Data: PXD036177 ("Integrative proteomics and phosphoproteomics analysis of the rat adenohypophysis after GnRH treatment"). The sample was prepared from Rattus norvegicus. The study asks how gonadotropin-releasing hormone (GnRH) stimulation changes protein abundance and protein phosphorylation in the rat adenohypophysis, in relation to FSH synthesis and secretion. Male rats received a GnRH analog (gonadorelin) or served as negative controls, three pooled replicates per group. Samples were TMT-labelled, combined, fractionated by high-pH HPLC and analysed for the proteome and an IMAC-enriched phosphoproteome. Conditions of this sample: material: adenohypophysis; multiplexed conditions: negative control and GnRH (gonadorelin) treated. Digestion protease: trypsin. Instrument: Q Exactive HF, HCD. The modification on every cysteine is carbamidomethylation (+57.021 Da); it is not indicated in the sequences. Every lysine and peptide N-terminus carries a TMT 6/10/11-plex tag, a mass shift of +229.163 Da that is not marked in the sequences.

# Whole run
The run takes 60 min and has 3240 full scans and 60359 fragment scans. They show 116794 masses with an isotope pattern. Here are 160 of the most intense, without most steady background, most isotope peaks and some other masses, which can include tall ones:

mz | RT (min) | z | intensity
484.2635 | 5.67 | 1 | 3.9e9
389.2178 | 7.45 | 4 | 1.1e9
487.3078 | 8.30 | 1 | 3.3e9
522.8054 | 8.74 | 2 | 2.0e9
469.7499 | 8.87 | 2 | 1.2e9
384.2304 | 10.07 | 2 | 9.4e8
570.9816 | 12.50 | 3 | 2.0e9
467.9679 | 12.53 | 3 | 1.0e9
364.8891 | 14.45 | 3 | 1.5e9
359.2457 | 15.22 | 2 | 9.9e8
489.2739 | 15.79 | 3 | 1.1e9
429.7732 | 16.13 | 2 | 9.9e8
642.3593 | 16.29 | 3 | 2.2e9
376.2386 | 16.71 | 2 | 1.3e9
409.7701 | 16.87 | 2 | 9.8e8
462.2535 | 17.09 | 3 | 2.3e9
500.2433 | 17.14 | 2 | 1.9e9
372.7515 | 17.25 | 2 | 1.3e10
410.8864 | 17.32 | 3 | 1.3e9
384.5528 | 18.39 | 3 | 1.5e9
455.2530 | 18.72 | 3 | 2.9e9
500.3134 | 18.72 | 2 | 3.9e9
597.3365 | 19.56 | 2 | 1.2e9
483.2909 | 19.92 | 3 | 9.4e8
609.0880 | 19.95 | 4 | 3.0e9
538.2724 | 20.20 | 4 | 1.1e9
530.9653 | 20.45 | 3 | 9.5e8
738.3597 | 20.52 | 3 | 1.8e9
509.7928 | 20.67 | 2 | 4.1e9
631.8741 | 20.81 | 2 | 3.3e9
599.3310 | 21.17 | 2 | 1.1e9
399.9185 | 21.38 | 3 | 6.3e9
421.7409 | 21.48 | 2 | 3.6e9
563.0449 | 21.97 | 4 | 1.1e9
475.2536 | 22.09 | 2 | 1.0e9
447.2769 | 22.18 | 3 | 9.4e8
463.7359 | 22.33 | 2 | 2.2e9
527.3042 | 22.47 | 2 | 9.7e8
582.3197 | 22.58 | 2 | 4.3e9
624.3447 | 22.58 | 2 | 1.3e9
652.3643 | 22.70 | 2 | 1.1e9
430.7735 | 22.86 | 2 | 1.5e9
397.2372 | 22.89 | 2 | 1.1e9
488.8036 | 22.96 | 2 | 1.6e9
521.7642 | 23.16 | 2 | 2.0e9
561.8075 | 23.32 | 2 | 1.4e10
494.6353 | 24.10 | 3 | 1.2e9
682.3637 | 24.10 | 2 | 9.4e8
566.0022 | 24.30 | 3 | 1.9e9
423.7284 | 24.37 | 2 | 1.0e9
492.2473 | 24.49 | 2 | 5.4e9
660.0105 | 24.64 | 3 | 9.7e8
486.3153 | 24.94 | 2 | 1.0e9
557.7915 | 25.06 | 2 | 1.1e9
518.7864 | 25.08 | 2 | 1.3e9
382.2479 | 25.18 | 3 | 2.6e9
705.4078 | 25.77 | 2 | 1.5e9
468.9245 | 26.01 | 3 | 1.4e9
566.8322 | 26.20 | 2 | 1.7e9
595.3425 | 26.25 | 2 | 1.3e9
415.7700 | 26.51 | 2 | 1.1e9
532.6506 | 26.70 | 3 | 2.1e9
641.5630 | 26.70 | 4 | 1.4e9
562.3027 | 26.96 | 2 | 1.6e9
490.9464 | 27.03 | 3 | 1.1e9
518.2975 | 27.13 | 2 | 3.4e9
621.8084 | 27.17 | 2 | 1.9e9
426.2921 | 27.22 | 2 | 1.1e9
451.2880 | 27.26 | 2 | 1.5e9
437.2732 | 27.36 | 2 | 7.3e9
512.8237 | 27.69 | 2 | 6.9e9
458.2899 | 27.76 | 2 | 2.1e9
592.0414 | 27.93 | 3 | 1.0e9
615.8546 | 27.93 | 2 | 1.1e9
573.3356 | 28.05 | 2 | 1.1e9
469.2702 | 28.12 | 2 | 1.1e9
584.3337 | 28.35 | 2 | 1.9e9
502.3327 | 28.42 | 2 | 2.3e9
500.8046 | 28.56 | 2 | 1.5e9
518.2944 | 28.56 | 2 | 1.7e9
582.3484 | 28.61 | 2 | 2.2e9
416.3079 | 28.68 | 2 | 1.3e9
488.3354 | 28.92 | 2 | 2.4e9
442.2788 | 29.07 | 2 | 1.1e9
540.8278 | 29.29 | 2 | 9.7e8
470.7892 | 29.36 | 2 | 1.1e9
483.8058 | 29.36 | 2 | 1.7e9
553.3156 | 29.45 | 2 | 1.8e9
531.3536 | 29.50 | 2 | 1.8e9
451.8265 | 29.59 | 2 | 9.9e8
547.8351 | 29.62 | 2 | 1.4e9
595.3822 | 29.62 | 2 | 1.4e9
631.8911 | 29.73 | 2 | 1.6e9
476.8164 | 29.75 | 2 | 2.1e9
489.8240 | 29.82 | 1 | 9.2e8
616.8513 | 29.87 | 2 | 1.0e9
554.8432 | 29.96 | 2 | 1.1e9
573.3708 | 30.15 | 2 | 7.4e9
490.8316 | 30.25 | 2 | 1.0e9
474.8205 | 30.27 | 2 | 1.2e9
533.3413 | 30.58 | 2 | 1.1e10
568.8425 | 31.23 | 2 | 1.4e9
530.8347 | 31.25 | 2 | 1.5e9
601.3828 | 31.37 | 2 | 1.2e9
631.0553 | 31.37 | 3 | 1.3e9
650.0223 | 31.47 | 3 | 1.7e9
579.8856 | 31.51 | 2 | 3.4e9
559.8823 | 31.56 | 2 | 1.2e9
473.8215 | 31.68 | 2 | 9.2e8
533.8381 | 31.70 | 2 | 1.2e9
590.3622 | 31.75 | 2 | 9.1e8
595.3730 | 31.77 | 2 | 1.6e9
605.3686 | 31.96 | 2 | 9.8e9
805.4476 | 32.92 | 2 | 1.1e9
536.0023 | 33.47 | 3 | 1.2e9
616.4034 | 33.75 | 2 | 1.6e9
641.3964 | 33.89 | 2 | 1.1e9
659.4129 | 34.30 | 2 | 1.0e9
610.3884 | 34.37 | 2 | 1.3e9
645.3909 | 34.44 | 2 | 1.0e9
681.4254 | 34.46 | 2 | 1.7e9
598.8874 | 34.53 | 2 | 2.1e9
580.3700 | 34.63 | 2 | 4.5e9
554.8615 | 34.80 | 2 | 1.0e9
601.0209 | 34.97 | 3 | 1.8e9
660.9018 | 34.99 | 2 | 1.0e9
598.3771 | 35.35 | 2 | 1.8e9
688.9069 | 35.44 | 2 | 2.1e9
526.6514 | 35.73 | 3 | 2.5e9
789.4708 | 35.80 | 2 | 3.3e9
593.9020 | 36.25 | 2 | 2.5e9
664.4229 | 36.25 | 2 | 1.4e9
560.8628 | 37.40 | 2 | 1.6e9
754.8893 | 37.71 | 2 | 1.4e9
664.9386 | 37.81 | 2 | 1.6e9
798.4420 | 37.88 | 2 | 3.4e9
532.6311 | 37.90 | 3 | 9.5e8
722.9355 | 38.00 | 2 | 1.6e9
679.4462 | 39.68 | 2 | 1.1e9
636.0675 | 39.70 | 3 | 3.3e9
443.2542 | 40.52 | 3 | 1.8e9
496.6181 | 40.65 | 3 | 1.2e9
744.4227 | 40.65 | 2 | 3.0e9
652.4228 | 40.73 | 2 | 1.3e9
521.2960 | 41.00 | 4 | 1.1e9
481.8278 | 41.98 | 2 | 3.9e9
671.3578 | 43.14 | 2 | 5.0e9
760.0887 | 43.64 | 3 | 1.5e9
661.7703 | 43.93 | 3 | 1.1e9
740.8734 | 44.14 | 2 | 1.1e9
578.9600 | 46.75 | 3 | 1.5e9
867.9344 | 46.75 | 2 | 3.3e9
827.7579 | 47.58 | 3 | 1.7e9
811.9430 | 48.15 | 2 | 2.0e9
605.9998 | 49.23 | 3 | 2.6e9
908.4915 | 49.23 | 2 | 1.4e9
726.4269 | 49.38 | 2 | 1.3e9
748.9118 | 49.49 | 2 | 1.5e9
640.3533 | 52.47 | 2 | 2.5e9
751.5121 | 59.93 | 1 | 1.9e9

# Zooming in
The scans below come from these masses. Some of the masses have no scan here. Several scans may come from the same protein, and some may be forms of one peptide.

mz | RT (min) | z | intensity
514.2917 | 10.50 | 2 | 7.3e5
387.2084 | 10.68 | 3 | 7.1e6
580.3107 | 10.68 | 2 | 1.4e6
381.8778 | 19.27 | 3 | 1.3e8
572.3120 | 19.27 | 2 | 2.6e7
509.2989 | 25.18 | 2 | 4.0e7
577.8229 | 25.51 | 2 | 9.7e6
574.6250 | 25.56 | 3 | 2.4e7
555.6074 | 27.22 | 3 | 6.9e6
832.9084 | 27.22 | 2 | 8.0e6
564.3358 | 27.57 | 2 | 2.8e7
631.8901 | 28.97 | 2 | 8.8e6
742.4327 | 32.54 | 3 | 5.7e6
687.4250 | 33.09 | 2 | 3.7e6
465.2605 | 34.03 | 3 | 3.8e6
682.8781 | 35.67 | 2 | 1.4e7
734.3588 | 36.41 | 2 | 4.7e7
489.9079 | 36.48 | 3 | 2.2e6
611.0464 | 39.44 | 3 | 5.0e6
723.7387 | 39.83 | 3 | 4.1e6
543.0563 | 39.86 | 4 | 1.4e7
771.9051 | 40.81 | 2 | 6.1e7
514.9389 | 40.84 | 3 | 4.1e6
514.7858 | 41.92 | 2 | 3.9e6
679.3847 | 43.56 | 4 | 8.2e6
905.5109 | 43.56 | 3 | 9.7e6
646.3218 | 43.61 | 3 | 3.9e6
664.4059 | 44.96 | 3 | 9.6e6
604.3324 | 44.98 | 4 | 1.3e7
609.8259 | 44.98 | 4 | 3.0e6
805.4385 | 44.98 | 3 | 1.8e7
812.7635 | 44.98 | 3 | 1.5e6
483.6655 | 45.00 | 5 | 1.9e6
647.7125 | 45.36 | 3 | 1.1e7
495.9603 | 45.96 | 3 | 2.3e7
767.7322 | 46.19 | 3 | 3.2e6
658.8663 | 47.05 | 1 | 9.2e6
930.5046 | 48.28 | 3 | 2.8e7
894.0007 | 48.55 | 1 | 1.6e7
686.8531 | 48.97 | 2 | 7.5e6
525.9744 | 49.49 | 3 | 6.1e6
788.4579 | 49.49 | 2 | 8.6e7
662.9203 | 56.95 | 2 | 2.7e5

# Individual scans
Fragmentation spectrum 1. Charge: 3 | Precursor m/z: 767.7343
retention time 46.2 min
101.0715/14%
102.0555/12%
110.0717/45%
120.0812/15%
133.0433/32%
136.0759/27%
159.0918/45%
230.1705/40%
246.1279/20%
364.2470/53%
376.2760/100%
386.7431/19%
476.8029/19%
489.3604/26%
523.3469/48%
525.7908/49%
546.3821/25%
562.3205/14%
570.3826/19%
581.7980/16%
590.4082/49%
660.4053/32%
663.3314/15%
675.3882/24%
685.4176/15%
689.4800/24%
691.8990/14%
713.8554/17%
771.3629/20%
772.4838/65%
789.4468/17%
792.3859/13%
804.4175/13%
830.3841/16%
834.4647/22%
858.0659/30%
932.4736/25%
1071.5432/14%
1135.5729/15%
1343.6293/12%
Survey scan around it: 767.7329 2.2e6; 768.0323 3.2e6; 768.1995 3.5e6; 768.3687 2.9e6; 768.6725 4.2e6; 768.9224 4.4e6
Ranked matches: {"NLIDEDGNN(deam)QWPEGLK": "tentative", "NLIDEDGN(deam)NQWPEGLK": "doubtful", "NLIDEDGNNQ(deam)WPEGLK": "doubtful"}
From: Importin 5 (Ipo5, A0ABK0LAL4)
Matched peaks for the leading candidate:
101.07,imm(Q)
102.06,imm(E)
159.09,imm(W)
230.17,tag ion
376.28,y1
386.74,y5^2
489.36,y2
546.38,y3
570.38,b3
772.48,y5
1343.63,b10

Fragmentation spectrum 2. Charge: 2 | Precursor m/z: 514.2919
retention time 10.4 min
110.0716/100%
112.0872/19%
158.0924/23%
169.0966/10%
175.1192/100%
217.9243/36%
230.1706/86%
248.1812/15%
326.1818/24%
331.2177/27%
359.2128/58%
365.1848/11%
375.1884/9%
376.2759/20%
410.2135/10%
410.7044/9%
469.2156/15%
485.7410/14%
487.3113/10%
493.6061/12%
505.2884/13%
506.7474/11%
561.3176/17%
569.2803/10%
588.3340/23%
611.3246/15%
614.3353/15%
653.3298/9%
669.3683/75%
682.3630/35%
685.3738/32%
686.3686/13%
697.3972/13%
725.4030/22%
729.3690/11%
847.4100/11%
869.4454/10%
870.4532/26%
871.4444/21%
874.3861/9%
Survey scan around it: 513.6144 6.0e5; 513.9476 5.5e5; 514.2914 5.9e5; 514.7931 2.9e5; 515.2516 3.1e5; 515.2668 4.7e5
Ranked matches: {"EPSAAPAR": "fairly confident"}
From: Inverted formin 2 (Inf2, A0ABK0LVR6)
Matched peaks:
112.09,imm(R-17)
158.09,y1-17
175.12,y1
230.17,tag ion
326.18,y3-17
331.22,a1
359.21,b1
505.29,precursor-18^2
614.34,b4
669.37,y7
685.37,b5

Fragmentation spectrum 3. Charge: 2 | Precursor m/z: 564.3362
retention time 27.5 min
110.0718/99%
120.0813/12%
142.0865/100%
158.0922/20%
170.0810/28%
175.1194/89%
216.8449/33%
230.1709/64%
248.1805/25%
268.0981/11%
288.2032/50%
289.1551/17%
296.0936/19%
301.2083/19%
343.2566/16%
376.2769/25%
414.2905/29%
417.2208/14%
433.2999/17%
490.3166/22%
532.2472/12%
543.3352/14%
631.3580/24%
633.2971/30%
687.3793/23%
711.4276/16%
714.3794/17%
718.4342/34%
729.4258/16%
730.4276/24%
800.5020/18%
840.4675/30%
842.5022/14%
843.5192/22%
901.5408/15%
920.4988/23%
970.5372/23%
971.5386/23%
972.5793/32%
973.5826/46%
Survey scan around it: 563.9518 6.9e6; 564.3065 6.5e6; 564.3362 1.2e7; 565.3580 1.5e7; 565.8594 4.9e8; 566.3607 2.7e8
Ranked matches: {"ALPAEEIR": "confident"}
From: ATPase WRNIP1 (Wrnip1, Q8CG07)
Matched peaks:
158.09,y1-17
175.12,y1
230.17,tag ion
288.20,y2
301.21,b1
414.29,b2
711.43,b5
714.38,y6
840.47,b6

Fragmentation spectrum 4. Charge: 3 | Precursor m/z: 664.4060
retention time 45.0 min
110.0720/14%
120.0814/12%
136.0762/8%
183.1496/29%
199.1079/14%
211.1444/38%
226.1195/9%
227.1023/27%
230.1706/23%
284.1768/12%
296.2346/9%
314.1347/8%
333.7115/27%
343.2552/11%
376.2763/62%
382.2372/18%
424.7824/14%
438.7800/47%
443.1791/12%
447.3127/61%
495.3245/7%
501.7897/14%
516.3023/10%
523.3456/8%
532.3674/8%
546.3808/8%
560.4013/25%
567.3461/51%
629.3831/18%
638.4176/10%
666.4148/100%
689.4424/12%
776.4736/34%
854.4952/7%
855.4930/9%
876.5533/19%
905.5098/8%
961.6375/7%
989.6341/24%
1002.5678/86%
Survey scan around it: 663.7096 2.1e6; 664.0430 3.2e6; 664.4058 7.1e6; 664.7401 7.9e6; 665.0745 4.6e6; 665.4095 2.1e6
Ranked matches: {"LSHVPLIPESEIAK": "confident"}
From: F-box protein 38 (Fbxo38, D3ZIK8)
Matched peaks:
110.07,imm(H)
183.15,int(PL-28)
199.11,int(PE-28)
211.14,int(PL)
227.10,int(PE)
230.17,tag ion
284.18,b3^2
314.13,int(PES)
333.71,b4^2
343.26,b1
376.28,y1
382.24,b5^2
438.78,b6^2
443.18,int(PESE)
447.31,y2
495.32,b7^2
501.79,y7^2
560.40,y3
567.35,b3
638.42,a4
666.41,b4
689.44,y4
776.47,y5
876.55,b6
905.51,y6
961.64,a7
989.63,b7
1002.57,y7

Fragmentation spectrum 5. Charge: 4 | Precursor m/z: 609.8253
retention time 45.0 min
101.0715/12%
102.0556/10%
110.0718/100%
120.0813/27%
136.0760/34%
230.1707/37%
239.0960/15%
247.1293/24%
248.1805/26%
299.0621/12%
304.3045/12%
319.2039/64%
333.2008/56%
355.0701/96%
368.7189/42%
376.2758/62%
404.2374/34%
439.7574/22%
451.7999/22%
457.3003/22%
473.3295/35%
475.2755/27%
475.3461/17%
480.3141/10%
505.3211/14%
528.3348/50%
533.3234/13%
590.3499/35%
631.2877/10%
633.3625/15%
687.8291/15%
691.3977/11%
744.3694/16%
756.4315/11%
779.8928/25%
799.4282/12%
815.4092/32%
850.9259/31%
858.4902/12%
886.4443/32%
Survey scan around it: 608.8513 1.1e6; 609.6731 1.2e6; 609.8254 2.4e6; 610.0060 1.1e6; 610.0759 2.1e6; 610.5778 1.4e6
Ranked matches: {"VQAHAAAALINFTEDCPK with a sodium ion in place of a proton (+21.982 Da); the site is not settled": "fairly confident"}
From: Importin 5 (Ipo5, A0ABK0LAL4)
Matched peaks:
101.07,imm(Q)
110.07,imm(H)
120.08,imm(F)
230.17,tag ion
333.20,b4^2
368.72,b5^2
376.28,y1
404.24,b6^2
439.76,b7^2
457.30,b2
473.33,y2
475.28,b8^2
528.33,b3
631.29,y8^2
633.36,y3
687.83,y9^2
744.37,y10^2
779.89,y11^2
815.41,y12^2
850.93,y13^2
886.44,y14^2

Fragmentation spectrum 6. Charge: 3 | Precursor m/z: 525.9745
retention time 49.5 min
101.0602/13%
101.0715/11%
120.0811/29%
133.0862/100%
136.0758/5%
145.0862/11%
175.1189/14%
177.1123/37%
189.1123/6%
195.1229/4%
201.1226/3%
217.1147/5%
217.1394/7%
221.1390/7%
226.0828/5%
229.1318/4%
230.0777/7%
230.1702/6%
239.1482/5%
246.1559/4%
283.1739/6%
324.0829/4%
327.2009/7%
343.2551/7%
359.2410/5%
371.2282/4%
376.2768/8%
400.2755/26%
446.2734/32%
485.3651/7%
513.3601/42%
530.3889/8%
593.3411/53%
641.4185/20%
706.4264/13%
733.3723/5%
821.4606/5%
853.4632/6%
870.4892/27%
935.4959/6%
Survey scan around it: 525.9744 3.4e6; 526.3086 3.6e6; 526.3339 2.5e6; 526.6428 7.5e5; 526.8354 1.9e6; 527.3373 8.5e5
Ranked matches: {"LGLQNDLFSLAR": "confident"}
From: Aminopeptidase (Npepps, F1M9V7)
Matched peaks:
101.07,imm(Q)
120.08,imm(F)
175.12,y1
201.12,int(SL)
229.13,y2-17
230.08,int(ND)
230.17,tag ion
246.16,y2
343.26,b1
359.24,y3
400.28,b2
446.27,y4
485.37,a3
513.36,b3
593.34,y5
641.42,b4
706.43,y6
853.46,b6-17
870.49,b6
935.50,y8

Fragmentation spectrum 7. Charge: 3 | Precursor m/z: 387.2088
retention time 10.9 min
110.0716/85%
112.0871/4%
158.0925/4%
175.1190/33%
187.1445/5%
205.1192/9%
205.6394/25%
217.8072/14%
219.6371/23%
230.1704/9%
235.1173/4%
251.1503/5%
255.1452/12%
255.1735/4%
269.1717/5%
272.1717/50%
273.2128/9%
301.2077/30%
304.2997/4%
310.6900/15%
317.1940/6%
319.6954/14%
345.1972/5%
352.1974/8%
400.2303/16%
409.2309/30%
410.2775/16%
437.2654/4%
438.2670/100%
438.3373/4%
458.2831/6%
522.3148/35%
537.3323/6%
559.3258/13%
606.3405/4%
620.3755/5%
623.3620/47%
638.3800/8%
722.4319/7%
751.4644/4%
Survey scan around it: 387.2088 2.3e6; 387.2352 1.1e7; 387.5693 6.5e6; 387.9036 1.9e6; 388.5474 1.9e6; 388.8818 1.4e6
Ranked matches: {"DLTHM(ox)AAR": "fairly confident"}
From: Methylthioribose-1-phosphate isomerase (Mri1, Q5HZE4)
Matched peaks:
110.07,imm(H)
112.09,imm(R-17)
158.09,y1-17
175.12,y1
230.17,tag ion
317.19,y3
345.20,b1
352.20,int(LTH)
400.23,y4-64
458.28,b2
559.33,b3
Probably co-isolated: AHVTLHPR, 3+, precursor 387.23. Ions: y2 272.17, y3 409.23, b2 438.27, y4 522.31, b3 537.33, y5 623.36, b4 638.38, y6 722.43, b5 751.46

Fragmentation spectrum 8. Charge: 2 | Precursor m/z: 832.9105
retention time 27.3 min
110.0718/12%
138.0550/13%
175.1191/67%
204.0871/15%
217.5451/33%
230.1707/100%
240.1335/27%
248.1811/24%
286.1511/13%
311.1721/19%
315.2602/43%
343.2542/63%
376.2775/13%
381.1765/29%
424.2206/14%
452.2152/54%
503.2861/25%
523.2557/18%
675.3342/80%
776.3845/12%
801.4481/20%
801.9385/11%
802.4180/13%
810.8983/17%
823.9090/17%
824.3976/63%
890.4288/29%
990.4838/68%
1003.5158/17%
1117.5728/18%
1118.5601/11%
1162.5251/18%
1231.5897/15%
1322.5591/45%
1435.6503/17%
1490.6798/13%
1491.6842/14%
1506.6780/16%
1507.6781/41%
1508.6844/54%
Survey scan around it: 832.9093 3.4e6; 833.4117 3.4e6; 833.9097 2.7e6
Ranked matches: {"LCGDTNLNNMQR": "confident"}
From: Importin 5 (Ipo5, A0ABK0LAL4)
Matched peaks:
175.12,y1
230.17,tag ion
286.15,y2-17
315.26,a1
343.25,b1
503.29,b2
675.33,b4
776.38,b5
823.91,precursor-18^2
824.40,precursor-17^2
890.43,b6
990.48,y8
1003.52,b7
1117.57,b8
1162.53,y10
1231.59,b9
1322.56,y11
1490.68,b11
1491.68,b11 M+1

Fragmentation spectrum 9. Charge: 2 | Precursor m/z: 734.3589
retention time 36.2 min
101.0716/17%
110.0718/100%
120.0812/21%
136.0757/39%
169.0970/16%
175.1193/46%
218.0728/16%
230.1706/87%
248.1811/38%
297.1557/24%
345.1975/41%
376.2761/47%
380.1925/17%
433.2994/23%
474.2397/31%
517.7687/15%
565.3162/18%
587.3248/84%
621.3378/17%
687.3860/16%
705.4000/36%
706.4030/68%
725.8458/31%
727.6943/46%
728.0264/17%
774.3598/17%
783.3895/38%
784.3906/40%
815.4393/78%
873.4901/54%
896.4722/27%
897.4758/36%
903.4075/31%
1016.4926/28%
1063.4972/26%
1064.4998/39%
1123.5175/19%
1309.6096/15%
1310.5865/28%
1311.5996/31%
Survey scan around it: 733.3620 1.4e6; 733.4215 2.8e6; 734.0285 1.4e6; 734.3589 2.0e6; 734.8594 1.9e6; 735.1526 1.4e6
Ranked matches: {"DNWEELYNR": "confident"}
From: Aminopeptidase (Npepps, F1M9V7)
Matched peaks:
136.08,imm(Y)
175.12,y1
230.17,tag ion
345.20,b1
565.32,y4
725.85,precursor-17^2
774.36,b4
903.41,b5
1016.49,b6
1123.52,y8

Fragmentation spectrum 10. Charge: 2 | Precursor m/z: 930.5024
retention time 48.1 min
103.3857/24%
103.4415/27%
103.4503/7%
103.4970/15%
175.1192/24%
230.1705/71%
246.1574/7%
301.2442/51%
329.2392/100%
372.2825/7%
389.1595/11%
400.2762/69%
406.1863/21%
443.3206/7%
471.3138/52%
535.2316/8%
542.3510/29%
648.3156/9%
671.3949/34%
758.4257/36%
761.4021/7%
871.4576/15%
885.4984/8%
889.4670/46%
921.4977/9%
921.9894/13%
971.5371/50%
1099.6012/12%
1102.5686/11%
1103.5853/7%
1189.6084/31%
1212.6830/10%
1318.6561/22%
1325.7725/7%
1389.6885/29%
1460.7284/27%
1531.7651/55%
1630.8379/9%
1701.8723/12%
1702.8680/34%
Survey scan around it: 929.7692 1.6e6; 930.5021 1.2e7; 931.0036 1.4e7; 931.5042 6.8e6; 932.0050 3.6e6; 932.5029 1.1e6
Ranked matches: {"VAAAESMPLLLECAR": "confident"}
From: Importin 5 (Ipo5, A0ABK0LAL4)
Matched peaks:
175.12,y1
230.17,tag ion
246.16,y2
301.24,a1
329.24,b1
372.28,a2
389.16,y3-17
400.28,b2
406.19,y3
443.32,a3
471.31,b3
535.23,y4
542.35,b4
648.32,y5
671.39,b5
758.43,b6
761.40,y6
871.46,b7-18
889.47,b7
921.50,precursor-18^2
921.99,precursor-17^2
971.54,y8
1099.60,b9
1102.57,y9
1189.61,y10
1212.68,b10
1318.66,y11
1325.77,b11
1389.69,y12
1460.73,y13
1531.77,y14

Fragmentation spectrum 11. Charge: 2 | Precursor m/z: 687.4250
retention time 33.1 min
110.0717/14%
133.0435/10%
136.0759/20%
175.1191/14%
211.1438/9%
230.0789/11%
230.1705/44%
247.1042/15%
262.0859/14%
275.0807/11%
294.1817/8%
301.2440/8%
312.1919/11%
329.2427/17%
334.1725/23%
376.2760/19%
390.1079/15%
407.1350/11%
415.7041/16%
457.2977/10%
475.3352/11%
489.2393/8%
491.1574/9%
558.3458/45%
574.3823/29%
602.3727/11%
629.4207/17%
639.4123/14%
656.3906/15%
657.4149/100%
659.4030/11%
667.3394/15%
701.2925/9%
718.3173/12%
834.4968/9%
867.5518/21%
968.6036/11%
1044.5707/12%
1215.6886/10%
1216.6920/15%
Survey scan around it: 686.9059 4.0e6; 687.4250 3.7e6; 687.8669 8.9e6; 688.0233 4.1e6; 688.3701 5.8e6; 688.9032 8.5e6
Ranked matches: {"QTSILPEK": "doubtful"}
From: Tripartite motif-containing protein 2 (Trim2, D3ZQG6), if the peptide is right
Matched peaks:
230.17,tag ion
376.28,y1
602.37,y3
659.40,b4

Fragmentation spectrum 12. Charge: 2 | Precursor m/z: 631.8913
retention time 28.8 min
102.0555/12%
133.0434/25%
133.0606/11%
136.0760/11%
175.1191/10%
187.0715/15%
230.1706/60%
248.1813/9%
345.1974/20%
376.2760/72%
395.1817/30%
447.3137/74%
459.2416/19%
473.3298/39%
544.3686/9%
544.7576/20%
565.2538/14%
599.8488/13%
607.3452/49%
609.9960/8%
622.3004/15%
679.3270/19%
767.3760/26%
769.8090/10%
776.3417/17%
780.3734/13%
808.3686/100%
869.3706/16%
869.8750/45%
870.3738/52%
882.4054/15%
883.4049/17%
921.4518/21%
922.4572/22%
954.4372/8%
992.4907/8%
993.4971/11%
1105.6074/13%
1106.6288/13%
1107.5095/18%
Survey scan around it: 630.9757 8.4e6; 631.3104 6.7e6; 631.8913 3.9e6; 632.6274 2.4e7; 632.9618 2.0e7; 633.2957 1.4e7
Ranked matches: {"SLLQSEK": "tentative", "QVFNAPK selected as M+1": "doubtful"}
From: Similar to A-kinase anchor protein 11 (Protein kinase A-anchoring protein 11) (PRKA11) (A kinase anchor protein 220 kDa) (AKAP 220) (HAKAP220) (Akap11, A6HTX6), if the peptide is right
Matched peaks for the leading candidate:
102.06,imm(E)
230.17,tag ion
376.28,y1

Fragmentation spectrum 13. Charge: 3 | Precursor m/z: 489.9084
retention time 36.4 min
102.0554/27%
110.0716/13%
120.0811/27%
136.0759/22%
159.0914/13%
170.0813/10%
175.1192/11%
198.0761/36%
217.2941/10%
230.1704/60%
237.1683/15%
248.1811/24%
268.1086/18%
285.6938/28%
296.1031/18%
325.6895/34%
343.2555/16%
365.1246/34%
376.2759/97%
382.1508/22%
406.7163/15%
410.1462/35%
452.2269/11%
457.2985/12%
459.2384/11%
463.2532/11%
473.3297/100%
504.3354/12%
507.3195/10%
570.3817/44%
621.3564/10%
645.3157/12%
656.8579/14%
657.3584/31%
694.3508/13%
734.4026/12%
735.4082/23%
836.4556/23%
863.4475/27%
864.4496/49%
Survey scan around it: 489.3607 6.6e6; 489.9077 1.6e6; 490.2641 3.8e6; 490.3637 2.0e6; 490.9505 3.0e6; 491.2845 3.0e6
Ranked matches: {"DNWEELYNR": "fairly confident"}
From: Aminopeptidase (Npepps, F1M9V7)
Matched peaks:
102.06,imm(E)
136.08,imm(Y)
159.09,imm(W)
175.12,y1
230.17,tag ion
452.23,y3
459.24,b2
645.32,b3
694.35,y5

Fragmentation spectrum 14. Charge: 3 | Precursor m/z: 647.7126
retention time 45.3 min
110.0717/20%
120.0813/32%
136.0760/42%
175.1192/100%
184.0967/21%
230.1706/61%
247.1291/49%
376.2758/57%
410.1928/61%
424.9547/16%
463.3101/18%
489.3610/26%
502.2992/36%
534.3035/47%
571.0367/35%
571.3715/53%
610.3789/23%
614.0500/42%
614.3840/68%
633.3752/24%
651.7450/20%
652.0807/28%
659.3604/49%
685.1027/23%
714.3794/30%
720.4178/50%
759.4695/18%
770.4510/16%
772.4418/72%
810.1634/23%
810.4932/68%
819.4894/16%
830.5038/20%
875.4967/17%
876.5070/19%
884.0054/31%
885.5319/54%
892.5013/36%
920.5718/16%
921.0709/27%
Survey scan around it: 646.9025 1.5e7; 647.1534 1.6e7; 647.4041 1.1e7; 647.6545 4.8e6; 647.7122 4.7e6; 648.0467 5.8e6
Ranked matches: {"TAMLLALQRPDVVER": "confident"}
From: sn-1-specific diacylglycerol lipase ABHD11 (Abhd11, A0A8I6AS56)
Matched peaks:
175.12,y1
230.17,tag ion
502.30,y4
614.38,b9^2
714.38,y6
720.42,b11^2
759.47,b5
770.45,y13^2
810.49,b13-18^2
819.49,b13^2
830.50,b6
875.50,b14-17^2
884.01,b14^2

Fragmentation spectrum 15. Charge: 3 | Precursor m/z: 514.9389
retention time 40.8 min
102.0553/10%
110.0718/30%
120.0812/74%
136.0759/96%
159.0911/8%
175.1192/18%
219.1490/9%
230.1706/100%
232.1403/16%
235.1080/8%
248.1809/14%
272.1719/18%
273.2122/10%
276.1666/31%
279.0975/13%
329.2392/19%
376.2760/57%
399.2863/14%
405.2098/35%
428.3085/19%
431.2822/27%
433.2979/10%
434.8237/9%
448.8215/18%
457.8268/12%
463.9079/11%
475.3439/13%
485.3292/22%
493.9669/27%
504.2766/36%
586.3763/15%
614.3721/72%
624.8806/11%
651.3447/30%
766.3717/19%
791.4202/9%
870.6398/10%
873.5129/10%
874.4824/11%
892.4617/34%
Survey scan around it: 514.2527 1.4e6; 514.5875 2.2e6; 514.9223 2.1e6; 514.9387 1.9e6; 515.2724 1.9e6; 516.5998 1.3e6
Ranked matches: {"VVGEYDFVETR": "confident"}
From: Aminopeptidase (Npepps, F1M9V7)
Matched peaks:
102.06,imm(E)
120.08,imm(F)
136.08,imm(Y)
175.12,y1
230.17,tag ion
276.17,y2
279.10,int(YD)
329.24,b1
405.21,y3
428.31,b2
485.33,b3
504.28,y4
586.38,a4
614.37,b4
651.34,y5
766.37,y6
892.46,b6

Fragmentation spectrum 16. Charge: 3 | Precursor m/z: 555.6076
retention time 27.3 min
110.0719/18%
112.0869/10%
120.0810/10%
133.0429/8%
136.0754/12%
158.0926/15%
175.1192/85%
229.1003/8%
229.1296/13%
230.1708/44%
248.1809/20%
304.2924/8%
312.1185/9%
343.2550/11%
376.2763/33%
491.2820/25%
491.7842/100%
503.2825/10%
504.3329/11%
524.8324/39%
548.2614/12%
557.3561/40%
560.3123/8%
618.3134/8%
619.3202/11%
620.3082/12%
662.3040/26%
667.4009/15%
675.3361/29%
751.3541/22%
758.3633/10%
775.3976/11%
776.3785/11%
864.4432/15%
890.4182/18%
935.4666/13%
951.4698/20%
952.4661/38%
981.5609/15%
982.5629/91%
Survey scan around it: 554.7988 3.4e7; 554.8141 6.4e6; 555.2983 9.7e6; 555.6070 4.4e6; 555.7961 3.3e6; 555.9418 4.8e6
The same neutral mass as scan 8, in a different charge state and at about the same time. Recurring here: that scan's b1, b2, b4, b5, b6 and y1.
Ranked matches: {"LCGDTNLNNMQR": "confident"}
From: Importin 5 (Ipo5, A0ABK0LAL4)
Matched peaks:
112.09,imm(R-17)
133.04,imm(C(cam))
158.09,y1-17
175.12,y1
230.17,tag ion
343.26,b1
503.28,b2
548.26,y4
560.31,b3
662.30,y5
675.34,b4
758.36,b5-18
775.40,y6
776.38,b5
890.42,b6

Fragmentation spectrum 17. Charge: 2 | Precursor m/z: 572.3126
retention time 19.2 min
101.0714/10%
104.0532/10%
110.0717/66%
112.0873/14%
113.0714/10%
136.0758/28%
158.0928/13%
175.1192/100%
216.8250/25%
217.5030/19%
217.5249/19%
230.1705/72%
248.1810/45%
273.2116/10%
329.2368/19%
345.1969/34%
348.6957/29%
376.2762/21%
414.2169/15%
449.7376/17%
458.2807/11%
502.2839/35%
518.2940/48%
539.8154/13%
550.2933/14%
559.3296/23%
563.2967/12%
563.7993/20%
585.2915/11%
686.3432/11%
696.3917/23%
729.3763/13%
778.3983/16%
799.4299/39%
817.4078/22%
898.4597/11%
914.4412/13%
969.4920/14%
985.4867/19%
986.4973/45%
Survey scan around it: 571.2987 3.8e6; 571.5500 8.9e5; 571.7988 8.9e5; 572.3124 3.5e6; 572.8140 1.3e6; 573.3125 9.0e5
Compared with scan 7, this peptide measures about 15.99 Da lighter. Shared peaks include that scan's b1, b2, b3 and y1.
Ranked matches: {"DLTHMAAR": "confident"}
From: Methylthioribose-1-phosphate isomerase (Mri1, Q5HZE4)
Matched peaks:
104.05,imm(M)
110.07,imm(H)
112.09,imm(R-17)
158.09,y1-17
175.12,y1
230.17,tag ion
345.20,b1
348.70,b4^2
414.22,b5^2
449.74,b6^2
458.28,b2
559.33,b3
563.30,precursor-18^2
563.80,precursor-17^2
585.29,y5
686.34,y6
696.39,b4
799.43,y7
898.46,b6
969.49,b7

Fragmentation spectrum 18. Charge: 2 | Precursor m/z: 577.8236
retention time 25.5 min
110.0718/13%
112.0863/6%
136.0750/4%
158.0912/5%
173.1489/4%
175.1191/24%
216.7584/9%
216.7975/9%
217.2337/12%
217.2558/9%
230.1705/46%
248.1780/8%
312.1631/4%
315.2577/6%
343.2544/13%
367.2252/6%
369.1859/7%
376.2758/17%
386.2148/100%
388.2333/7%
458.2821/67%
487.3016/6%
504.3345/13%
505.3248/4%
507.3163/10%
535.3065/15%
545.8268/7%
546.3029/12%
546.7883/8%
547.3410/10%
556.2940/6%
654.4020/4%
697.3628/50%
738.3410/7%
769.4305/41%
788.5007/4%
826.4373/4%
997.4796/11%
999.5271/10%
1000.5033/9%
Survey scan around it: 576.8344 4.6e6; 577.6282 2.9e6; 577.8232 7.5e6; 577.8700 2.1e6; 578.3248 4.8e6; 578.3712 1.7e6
Ranked matches: {"LDPVDGPGR": "confident"}
From: Tensin 3 (Tns3, A0A8I6A502)
Matched peaks:
112.09,imm(R-17)
158.09,y1-17
175.12,y1
230.17,tag ion
312.16,y3-17
315.26,a1
343.25,b1
369.19,y4-17
386.21,y4
458.28,b2
654.40,b4
697.36,y7
769.43,b5

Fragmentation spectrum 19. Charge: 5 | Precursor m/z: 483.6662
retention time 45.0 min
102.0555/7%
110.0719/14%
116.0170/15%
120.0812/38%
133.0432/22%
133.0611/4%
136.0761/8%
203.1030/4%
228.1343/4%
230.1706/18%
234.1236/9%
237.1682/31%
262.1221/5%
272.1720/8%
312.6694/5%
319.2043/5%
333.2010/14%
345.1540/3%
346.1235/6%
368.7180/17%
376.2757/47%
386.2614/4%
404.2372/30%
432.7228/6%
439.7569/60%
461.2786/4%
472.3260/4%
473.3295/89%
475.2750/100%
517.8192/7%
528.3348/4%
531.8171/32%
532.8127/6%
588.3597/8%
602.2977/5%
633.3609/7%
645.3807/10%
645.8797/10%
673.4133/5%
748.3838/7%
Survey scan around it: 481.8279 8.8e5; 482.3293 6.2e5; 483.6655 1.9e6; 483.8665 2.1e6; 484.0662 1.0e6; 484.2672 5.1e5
Relative to scan 5, this peptide measures about 21.98 Da lighter. Shared peaks include scan 5's b4^2, b5^2, b6^2, b7^2, b8^2, y1, y2 and y3.
Ranked matches: {"VQAHAAAALINFTEDCPK": "confident"}
From: Importin 5 (Ipo5, A0ABK0LAL4)
Matched peaks:
102.06,imm(E)
110.07,imm(H)
120.08,imm(F)
133.04,imm(C(cam))
228.13,int(IN)
230.17,tag ion
237.17,y2^2
333.20,b4^2
346.12,int(TED)
368.72,b5^2
376.28,y1
404.24,b6^2
439.76,b7^2
473.33,y2
475.28,b8^2
528.33,b3
531.82,b9^2
588.36,b10^2
633.36,y3
645.38,b11^2
645.88,b11^2 M+1
748.38,y4

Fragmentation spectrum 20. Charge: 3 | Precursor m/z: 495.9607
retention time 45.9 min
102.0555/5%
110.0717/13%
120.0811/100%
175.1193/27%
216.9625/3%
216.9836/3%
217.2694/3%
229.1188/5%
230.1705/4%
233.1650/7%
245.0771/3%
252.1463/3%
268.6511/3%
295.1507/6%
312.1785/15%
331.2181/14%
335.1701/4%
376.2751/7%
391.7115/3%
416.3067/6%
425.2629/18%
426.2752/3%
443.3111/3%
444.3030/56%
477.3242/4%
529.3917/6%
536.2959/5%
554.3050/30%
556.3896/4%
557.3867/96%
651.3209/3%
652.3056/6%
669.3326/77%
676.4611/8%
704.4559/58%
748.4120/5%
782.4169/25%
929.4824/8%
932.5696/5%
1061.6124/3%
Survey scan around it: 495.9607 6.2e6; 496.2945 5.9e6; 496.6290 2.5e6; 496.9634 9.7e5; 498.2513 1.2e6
Ranked matches: {"TILFIDEIHR": "confident"}
From: ATPase WRNIP1 (Wrnip1, Q8CG07)
Matched peaks:
102.06,imm(E)
110.07,imm(H)
120.08,imm(F)
175.12,y1
229.12,int(ID)
230.17,tag ion
245.08,int(DE)
268.65,y4-18^2
295.15,y2-17
312.18,y2
331.22,b1
335.17,y5^2
391.71,y6^2
416.31,a2
425.26,y3
444.30,b2
529.39,a3
536.30,y4-18
554.31,y4
557.39,b3
651.32,y5-18
652.31,y5-17
669.33,y5
676.46,a4
704.46,b4
782.42,y6
929.48,y7
932.57,b6
1061.61,b7

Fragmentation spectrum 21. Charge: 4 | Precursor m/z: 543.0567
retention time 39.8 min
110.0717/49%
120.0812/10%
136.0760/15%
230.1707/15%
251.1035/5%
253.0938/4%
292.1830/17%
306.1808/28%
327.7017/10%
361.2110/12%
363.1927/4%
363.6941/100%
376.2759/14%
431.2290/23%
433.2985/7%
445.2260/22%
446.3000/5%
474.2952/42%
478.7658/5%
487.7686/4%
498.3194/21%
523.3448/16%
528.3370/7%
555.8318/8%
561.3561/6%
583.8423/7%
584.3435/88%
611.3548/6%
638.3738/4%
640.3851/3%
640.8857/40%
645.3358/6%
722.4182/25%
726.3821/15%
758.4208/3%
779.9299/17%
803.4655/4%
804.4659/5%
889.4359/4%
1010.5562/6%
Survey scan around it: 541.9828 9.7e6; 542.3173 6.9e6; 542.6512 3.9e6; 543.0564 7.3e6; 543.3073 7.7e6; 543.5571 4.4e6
Ranked matches: {"MLHDYIGDKDFK": "confident"}
From: Aminopeptidase (Npepps, F1M9V7)
Matched peaks:
110.07,imm(H)
120.08,imm(F)
136.08,imm(Y)
230.17,tag ion
253.09,int(HD)
306.18,b3^2
361.21,b1
363.69,b4^2
376.28,y1
445.23,b5^2
446.30,a2
474.30,b2
498.32,y4^2
523.34,y2
555.83,y5^2
584.34,y6^2
611.35,b3
638.37,y3
640.89,y7^2
722.42,y8^2
726.38,b4
779.93,y9^2

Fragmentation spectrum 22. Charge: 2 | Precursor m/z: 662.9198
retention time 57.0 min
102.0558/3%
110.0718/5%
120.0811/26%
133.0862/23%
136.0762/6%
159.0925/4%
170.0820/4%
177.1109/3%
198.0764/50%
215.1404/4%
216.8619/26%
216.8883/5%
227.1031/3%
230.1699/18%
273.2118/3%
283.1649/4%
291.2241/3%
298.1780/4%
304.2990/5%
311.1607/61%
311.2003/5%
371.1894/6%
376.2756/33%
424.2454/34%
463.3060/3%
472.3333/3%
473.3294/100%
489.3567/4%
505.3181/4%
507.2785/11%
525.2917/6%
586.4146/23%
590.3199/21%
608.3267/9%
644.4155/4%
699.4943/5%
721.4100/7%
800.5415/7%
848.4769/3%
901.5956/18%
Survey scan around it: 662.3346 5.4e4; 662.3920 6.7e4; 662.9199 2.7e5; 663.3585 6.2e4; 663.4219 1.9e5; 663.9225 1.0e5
Ranked matches: not identified

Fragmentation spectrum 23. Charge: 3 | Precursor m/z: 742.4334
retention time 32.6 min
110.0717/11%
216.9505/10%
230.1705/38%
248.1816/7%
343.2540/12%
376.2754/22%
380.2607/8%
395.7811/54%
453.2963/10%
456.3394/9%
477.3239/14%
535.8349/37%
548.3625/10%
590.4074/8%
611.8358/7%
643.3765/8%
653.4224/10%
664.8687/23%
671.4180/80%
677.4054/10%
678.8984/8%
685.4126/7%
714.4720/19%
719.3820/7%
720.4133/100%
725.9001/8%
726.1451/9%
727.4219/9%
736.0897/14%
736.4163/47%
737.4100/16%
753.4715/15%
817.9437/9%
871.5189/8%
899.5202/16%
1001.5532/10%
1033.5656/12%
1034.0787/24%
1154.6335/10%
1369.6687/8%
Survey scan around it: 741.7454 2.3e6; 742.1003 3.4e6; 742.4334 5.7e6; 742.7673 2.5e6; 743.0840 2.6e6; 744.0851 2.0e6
Ranked matches: {"ATKPVDTNADYLTK selected as M+1": "confident"}
From: Similar to A-kinase anchor protein 11 (Protein kinase A-anchoring protein 11) (PRKA11) (A kinase anchor protein 220 kDa) (AKAP 220) (HAKAP220) (Akap11, A6HTX6)
Matched peaks:
230.17,tag ion
376.28,y1
380.26,b3^2
477.32,y2
535.83,b6^2
590.41,y3
643.38,b8^2
678.90,b9^2
736.09,precursor-18^3
736.42,b10^2
753.47,y4
817.94,b11^2
1154.63,y8

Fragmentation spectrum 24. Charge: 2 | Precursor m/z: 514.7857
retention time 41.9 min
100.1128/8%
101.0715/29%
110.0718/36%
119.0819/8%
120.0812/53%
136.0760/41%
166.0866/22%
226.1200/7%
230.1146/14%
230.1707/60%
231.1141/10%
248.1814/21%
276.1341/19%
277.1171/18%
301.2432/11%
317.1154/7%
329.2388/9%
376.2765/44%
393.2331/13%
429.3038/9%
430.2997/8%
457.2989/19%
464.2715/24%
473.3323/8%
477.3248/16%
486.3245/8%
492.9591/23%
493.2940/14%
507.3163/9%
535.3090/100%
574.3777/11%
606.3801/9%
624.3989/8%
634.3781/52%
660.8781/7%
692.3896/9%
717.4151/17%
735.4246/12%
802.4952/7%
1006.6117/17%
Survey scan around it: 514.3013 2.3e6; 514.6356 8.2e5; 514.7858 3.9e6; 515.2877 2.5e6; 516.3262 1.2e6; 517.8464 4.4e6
Ranked matches: {"YAAVTQF": "confident"}
From: Aminopeptidase (Npepps, F1M9V7)
Matched peaks:
101.07,imm(Q)
120.08,imm(F)
136.08,imm(Y)
166.09,y1
230.11,int(TQ)
230.17,tag ion
276.13,y2-18
277.12,y2-17
393.23,b1
464.27,b2
507.32,a3
535.31,b3
606.38,a4
634.38,b4
717.42,b5-18
735.42,b5

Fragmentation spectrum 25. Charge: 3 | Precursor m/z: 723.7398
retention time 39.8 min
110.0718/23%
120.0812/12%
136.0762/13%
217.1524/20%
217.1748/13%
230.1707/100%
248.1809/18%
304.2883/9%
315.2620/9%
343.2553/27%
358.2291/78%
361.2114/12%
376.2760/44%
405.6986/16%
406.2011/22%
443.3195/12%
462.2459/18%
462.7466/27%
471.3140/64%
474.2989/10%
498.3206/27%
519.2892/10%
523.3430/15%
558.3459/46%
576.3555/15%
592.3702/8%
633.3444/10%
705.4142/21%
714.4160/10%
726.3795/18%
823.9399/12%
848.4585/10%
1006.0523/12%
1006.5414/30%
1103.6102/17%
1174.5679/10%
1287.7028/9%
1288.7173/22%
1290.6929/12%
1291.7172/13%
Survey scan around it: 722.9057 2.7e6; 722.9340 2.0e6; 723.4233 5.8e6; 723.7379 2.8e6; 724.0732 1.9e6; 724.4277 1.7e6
The same neutral mass as scan 21, at another charge and at about the same time. Shared peaks include that scan's b1, b2, b4, y1, y2 and y4^2.
Ranked matches: {"MLHDYIGDKDFK": "confident"}
From: Aminopeptidase (Npepps, F1M9V7)
Matched peaks:
110.07,imm(H)
120.08,imm(F)
136.08,imm(Y)
230.17,tag ion
361.21,b1
376.28,y1
474.30,b2
498.32,y4^2
523.34,y2
726.38,b4
823.94,b10^2
848.46,y10^2
1174.57,b8

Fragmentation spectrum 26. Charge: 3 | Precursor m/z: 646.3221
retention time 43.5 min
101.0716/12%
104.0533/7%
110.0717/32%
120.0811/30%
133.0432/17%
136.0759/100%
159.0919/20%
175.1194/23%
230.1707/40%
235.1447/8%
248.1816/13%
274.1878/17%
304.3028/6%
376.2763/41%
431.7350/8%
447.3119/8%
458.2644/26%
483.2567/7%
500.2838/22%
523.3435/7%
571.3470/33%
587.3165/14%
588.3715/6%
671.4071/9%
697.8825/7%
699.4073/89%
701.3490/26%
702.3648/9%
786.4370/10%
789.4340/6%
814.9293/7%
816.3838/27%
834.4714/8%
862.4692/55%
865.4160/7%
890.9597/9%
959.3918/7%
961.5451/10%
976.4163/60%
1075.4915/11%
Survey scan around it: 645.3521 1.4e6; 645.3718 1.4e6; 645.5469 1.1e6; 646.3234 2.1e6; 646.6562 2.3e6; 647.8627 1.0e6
Ranked matches: {"PMLQYVCDNSPEVR": "confident"}
From: Importin 5 (Ipo5, A0ABK0LAL4)
Matched peaks:
101.07,imm(Q)
104.05,imm(M)
133.04,imm(C(cam))
136.08,imm(Y)
175.12,y1
230.17,tag ion
274.19,y2
458.26,b2
483.26,y4-17
500.28,y4
571.35,b3
587.32,y5
699.41,b4
816.38,y7
834.47,a5
862.47,b5
959.39,y8-17
961.55,b6
976.42,y8
1075.49,y9

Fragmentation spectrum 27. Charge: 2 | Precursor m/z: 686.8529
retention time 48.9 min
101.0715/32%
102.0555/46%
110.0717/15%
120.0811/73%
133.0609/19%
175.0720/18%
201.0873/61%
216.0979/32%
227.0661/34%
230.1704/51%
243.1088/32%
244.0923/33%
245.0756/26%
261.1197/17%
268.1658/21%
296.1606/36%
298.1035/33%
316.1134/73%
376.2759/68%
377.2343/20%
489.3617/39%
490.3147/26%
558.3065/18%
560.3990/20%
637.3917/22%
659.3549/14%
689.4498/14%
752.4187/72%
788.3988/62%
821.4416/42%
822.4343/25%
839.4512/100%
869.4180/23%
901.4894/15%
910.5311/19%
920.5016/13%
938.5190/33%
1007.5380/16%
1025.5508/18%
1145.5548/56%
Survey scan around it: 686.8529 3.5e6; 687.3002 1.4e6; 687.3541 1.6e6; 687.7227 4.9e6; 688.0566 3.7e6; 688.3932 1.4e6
Ranked matches: {"FLFDSVSSQN": "confident"}
From: Importin 5 (Ipo5, A0ABK0LAL4)
Matched peaks:
101.07,imm(Q)
120.08,imm(F)
133.06,y1
230.17,tag ion
243.11,y2-18
244.09,y2-17
261.12,y2
637.39,b3
752.42,b4
821.44,b5-18
839.45,b5
920.50,b6-18
938.52,b6
1007.54,b7-18
1025.55,b7

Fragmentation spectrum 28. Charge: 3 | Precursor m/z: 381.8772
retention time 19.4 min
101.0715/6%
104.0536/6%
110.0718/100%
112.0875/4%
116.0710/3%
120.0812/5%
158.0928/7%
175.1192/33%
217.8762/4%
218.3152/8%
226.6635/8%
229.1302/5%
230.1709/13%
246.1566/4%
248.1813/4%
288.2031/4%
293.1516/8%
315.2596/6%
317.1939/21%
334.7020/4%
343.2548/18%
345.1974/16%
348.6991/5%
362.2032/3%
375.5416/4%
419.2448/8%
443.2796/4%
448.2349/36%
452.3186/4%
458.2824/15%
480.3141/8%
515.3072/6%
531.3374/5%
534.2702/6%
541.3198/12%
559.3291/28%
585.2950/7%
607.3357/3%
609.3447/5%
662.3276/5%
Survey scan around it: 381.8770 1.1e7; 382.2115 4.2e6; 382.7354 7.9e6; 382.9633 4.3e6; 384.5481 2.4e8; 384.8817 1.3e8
Same neutral mass as scan 17, at another charge and at about the same time. Recurring here: scan 17's b1, b2, b3, b4^2, y1 and y5.
Ranked matches: {"DLTHMAAR": "confident"}
From: Methylthioribose-1-phosphate isomerase (Mri1, Q5HZE4)
Matched peaks:
104.05,imm(M)
110.07,imm(H)
112.09,imm(R-17)
158.09,y1-17
175.12,y1
229.13,y2-17
230.17,tag ion
246.16,y2
293.15,y5^2
317.19,y3
345.20,b1
348.70,b4^2
448.23,y4
458.28,b2
531.34,a3
541.32,b3-18
559.33,b3
585.30,y5

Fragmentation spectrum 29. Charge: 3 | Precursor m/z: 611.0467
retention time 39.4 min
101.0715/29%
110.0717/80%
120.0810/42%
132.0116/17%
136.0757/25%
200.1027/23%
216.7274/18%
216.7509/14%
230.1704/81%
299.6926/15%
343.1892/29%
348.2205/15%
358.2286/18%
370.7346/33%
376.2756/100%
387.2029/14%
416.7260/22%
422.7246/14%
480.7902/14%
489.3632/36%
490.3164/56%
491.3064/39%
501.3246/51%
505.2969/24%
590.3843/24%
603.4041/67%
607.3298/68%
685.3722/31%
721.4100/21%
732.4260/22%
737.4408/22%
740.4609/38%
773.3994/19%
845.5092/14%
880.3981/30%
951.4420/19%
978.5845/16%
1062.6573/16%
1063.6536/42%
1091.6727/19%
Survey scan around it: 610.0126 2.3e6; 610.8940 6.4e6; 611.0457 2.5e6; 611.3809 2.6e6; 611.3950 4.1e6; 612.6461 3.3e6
Ranked matches: {"VATPPPSVLHLNK": "confident"}
From: Tensin 3 (Tns3, A0A8I6A502)
Matched peaks:
110.07,imm(H)
230.17,tag ion
370.73,y4^2
376.28,y1
490.32,y2
501.32,b3
603.40,y3
740.46,y4
978.58,b8
1091.67,b9

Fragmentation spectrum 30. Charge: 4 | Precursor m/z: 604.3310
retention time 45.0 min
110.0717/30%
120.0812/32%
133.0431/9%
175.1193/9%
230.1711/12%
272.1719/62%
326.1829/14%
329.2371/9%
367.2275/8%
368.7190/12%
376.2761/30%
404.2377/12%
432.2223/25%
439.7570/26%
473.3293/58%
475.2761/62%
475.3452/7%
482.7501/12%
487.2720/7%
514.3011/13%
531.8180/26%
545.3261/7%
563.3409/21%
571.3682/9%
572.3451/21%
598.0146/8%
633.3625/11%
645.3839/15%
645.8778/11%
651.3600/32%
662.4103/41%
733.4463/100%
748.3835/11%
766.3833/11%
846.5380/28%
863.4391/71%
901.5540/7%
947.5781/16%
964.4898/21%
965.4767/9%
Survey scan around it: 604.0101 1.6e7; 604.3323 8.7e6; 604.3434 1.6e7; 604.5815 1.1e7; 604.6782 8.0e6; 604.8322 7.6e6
The same neutral mass as scan 19, in a different charge state and at about the same time. Recurring here: that scan's b7^2, b8^2, b9^2, b11^2, y1, y2, y3 and y4.
Ranked matches: {"VQAHAAAALINFTEDCPK": "confident"}
From: Importin 5 (Ipo5, A0ABK0LAL4)
Matched peaks:
110.07,imm(H)
120.08,imm(F)
133.04,imm(C(cam))
230.17,tag ion
329.24,b1
368.72,b5^2
376.28,y1
404.24,b6^2
439.76,b7^2
473.33,y2
475.28,b8^2
531.82,b9^2
633.36,y3
645.38,b11^2
748.38,y4

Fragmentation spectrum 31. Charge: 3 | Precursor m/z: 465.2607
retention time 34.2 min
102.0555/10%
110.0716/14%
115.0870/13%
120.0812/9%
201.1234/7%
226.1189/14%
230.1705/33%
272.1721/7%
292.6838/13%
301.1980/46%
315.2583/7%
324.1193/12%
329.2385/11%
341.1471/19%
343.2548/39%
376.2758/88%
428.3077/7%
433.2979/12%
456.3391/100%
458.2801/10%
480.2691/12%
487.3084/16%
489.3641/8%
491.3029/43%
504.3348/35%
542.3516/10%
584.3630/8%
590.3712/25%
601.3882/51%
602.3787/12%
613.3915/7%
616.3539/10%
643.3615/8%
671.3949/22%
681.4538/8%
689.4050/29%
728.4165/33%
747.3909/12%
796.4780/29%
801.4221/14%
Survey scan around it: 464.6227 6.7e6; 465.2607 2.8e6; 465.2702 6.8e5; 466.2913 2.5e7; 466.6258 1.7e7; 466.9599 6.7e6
Ranked matches: {"LDVEDIAHPR": "fairly confident"}
From: Similar to A-kinase anchor protein 11 (Protein kinase A-anchoring protein 11) (PRKA11) (A kinase anchor protein 220 kDa) (AKAP 220) (HAKAP220) (Akap11, A6HTX6)
Matched peaks:
102.06,imm(E)
110.07,imm(H)
230.17,tag ion
272.17,y2
315.26,a1
343.25,b1
458.28,b2
480.27,y4
801.42,b5

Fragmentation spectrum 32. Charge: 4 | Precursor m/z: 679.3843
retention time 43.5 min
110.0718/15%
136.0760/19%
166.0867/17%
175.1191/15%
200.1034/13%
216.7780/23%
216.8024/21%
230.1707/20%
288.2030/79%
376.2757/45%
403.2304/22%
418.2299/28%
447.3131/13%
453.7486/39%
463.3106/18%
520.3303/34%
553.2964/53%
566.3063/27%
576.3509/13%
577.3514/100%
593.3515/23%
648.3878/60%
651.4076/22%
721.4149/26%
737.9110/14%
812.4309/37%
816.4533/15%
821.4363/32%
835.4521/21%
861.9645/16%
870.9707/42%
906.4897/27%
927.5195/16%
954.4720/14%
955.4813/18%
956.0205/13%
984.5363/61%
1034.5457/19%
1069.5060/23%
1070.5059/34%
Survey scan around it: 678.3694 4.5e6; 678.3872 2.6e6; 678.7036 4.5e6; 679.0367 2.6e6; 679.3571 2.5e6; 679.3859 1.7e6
Ranked matches: {"ALSEEVRPQDTVSVIGGVAGGSK": "fairly confident"}
From: Aminopeptidase (Npepps, F1M9V7)
Matched peaks:
230.17,tag ion
376.28,y1
463.31,y2
520.33,y3
577.35,y4
648.39,y5
812.43,b13-18^2
821.44,b13^2
861.96,b14-18^2
870.97,b14^2
927.52,b15^2
956.02,b16^2
984.54,b17^2

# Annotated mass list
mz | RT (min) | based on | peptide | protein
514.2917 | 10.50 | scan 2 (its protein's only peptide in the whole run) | EPSAAPAR | Inf2 (rests on one peptide)
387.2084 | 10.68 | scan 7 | DLTHM(ox)AAR | Mri1
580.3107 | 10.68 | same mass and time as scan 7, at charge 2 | DLTHM(ox)AAR | Mri1
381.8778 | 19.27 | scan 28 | DLTHMAAR | Mri1
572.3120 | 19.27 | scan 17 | DLTHMAAR | Mri1
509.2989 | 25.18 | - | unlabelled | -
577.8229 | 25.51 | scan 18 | LDPVDGPGR | Tns3
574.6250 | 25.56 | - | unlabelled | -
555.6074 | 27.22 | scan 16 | LCGDTNLNNMQR | Ipo5
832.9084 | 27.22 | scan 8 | LCGDTNLNNMQR | Ipo5
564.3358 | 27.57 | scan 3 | ALPAEEIR | Wrnip1
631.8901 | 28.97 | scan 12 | SLLQSEK (uncertain) | Akap11, if the peptide is right
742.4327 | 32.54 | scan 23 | ATKPVDTNADYLTK selected as M+1 | Akap11
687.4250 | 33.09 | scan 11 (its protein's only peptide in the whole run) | QTSILPEK (only a guess) | Trim2, if the peptide is right (rests on one peptide)
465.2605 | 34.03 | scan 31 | LDVEDIAHPR | Akap11
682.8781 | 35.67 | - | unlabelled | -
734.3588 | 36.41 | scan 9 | DNWEELYNR | Npepps
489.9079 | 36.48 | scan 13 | DNWEELYNR | Npepps
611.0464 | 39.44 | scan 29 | VATPPPSVLHLNK | Tns3
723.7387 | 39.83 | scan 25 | MLHDYIGDKDFK | Npepps
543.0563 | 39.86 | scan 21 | MLHDYIGDKDFK | Npepps
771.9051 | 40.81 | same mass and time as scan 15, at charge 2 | VVGEYDFVETR | Npepps
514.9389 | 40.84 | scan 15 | VVGEYDFVETR | Npepps
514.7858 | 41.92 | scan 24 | YAAVTQF | Npepps
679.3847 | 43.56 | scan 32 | ALSEEVRPQDTVSVIGGVAGGSK | Npepps
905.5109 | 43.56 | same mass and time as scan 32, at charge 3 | ALSEEVRPQDTVSVIGGVAGGSK | Npepps
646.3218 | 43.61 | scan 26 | PMLQYVCDNSPEVR | Ipo5
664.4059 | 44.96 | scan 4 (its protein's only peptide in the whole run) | LSHVPLIPESEIAK | Fbxo38 (rests on one peptide)
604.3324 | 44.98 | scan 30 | VQAHAAAALINFTEDCPK | Ipo5
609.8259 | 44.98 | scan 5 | VQAHAAAALINFTEDCPK plus a sodium ion in place of a proton (+21.982 Da), site not determined | Ipo5
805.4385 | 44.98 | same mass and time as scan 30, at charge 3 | VQAHAAAALINFTEDCPK | Ipo5
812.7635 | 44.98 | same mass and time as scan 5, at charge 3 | VQAHAAAALINFTEDCPK with a sodium ion in place of a proton (+21.982 Da) (unlocalised) | Ipo5
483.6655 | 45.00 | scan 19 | VQAHAAAALINFTEDCPK | Ipo5
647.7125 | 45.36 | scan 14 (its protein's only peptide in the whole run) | TAMLLALQRPDVVER | Abhd11 (rests on one peptide)
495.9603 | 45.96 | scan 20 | TILFIDEIHR | Wrnip1
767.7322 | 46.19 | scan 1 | NLIDEDGNN(deam)QWPEGLK (site uncertain) | Ipo5
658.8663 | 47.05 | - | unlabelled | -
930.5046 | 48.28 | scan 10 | VAAAESMPLLLECAR | Ipo5
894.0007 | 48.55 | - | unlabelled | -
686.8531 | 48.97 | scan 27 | FLFDSVSSQN | Ipo5
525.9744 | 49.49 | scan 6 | LGLQNDLFSLAR | Npepps
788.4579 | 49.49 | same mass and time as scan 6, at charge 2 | LGLQNDLFSLAR | Npepps
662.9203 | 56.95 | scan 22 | unlabelled | -

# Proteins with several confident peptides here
- Scans 1, 5, 8, 10, 16, 19, 26, 27 and 30: 6 peptides of Importin 5 (Ipo5, A0ABK0LAL4). These scans cover residues 264-289, 410-421, 603-620, 866-880 and 1054-1067 of its 1242 residues.
- Scans 3 and 20: 2 peptides of ATPase WRNIP1 (Wrnip1, Q8CG07). These scans cover residues 207-214 and 318-327 of its 660 residues.
- Scans 6, 9, 13, 15, 21, 24, 25 and 32: 6 peptides of Aminopeptidase (Npepps, F1M9V7). These scans cover residues 174-180, 250-260, 448-459, 617-628, 800-822 and 834-842 of its 920 residues.
- Scans 18 and 29: 2 peptides of Tensin 3 (Tns3, A0A8I6A502). These scans cover residues 898-906 and 1362-1374 of its 1595 residues.
- Scans 23 and 31: 2 peptides of Similar to A-kinase anchor protein 11 (Protein kinase A-anchoring protein 11) (PRKA11) (A kinase anchor protein 220 kDa) (AKAP 220) (HAKAP220) (Akap11, A6HTX6). These scans cover residues 891-904 and 1288-1297 of its 1892 residues. Scan 12 may belong here too.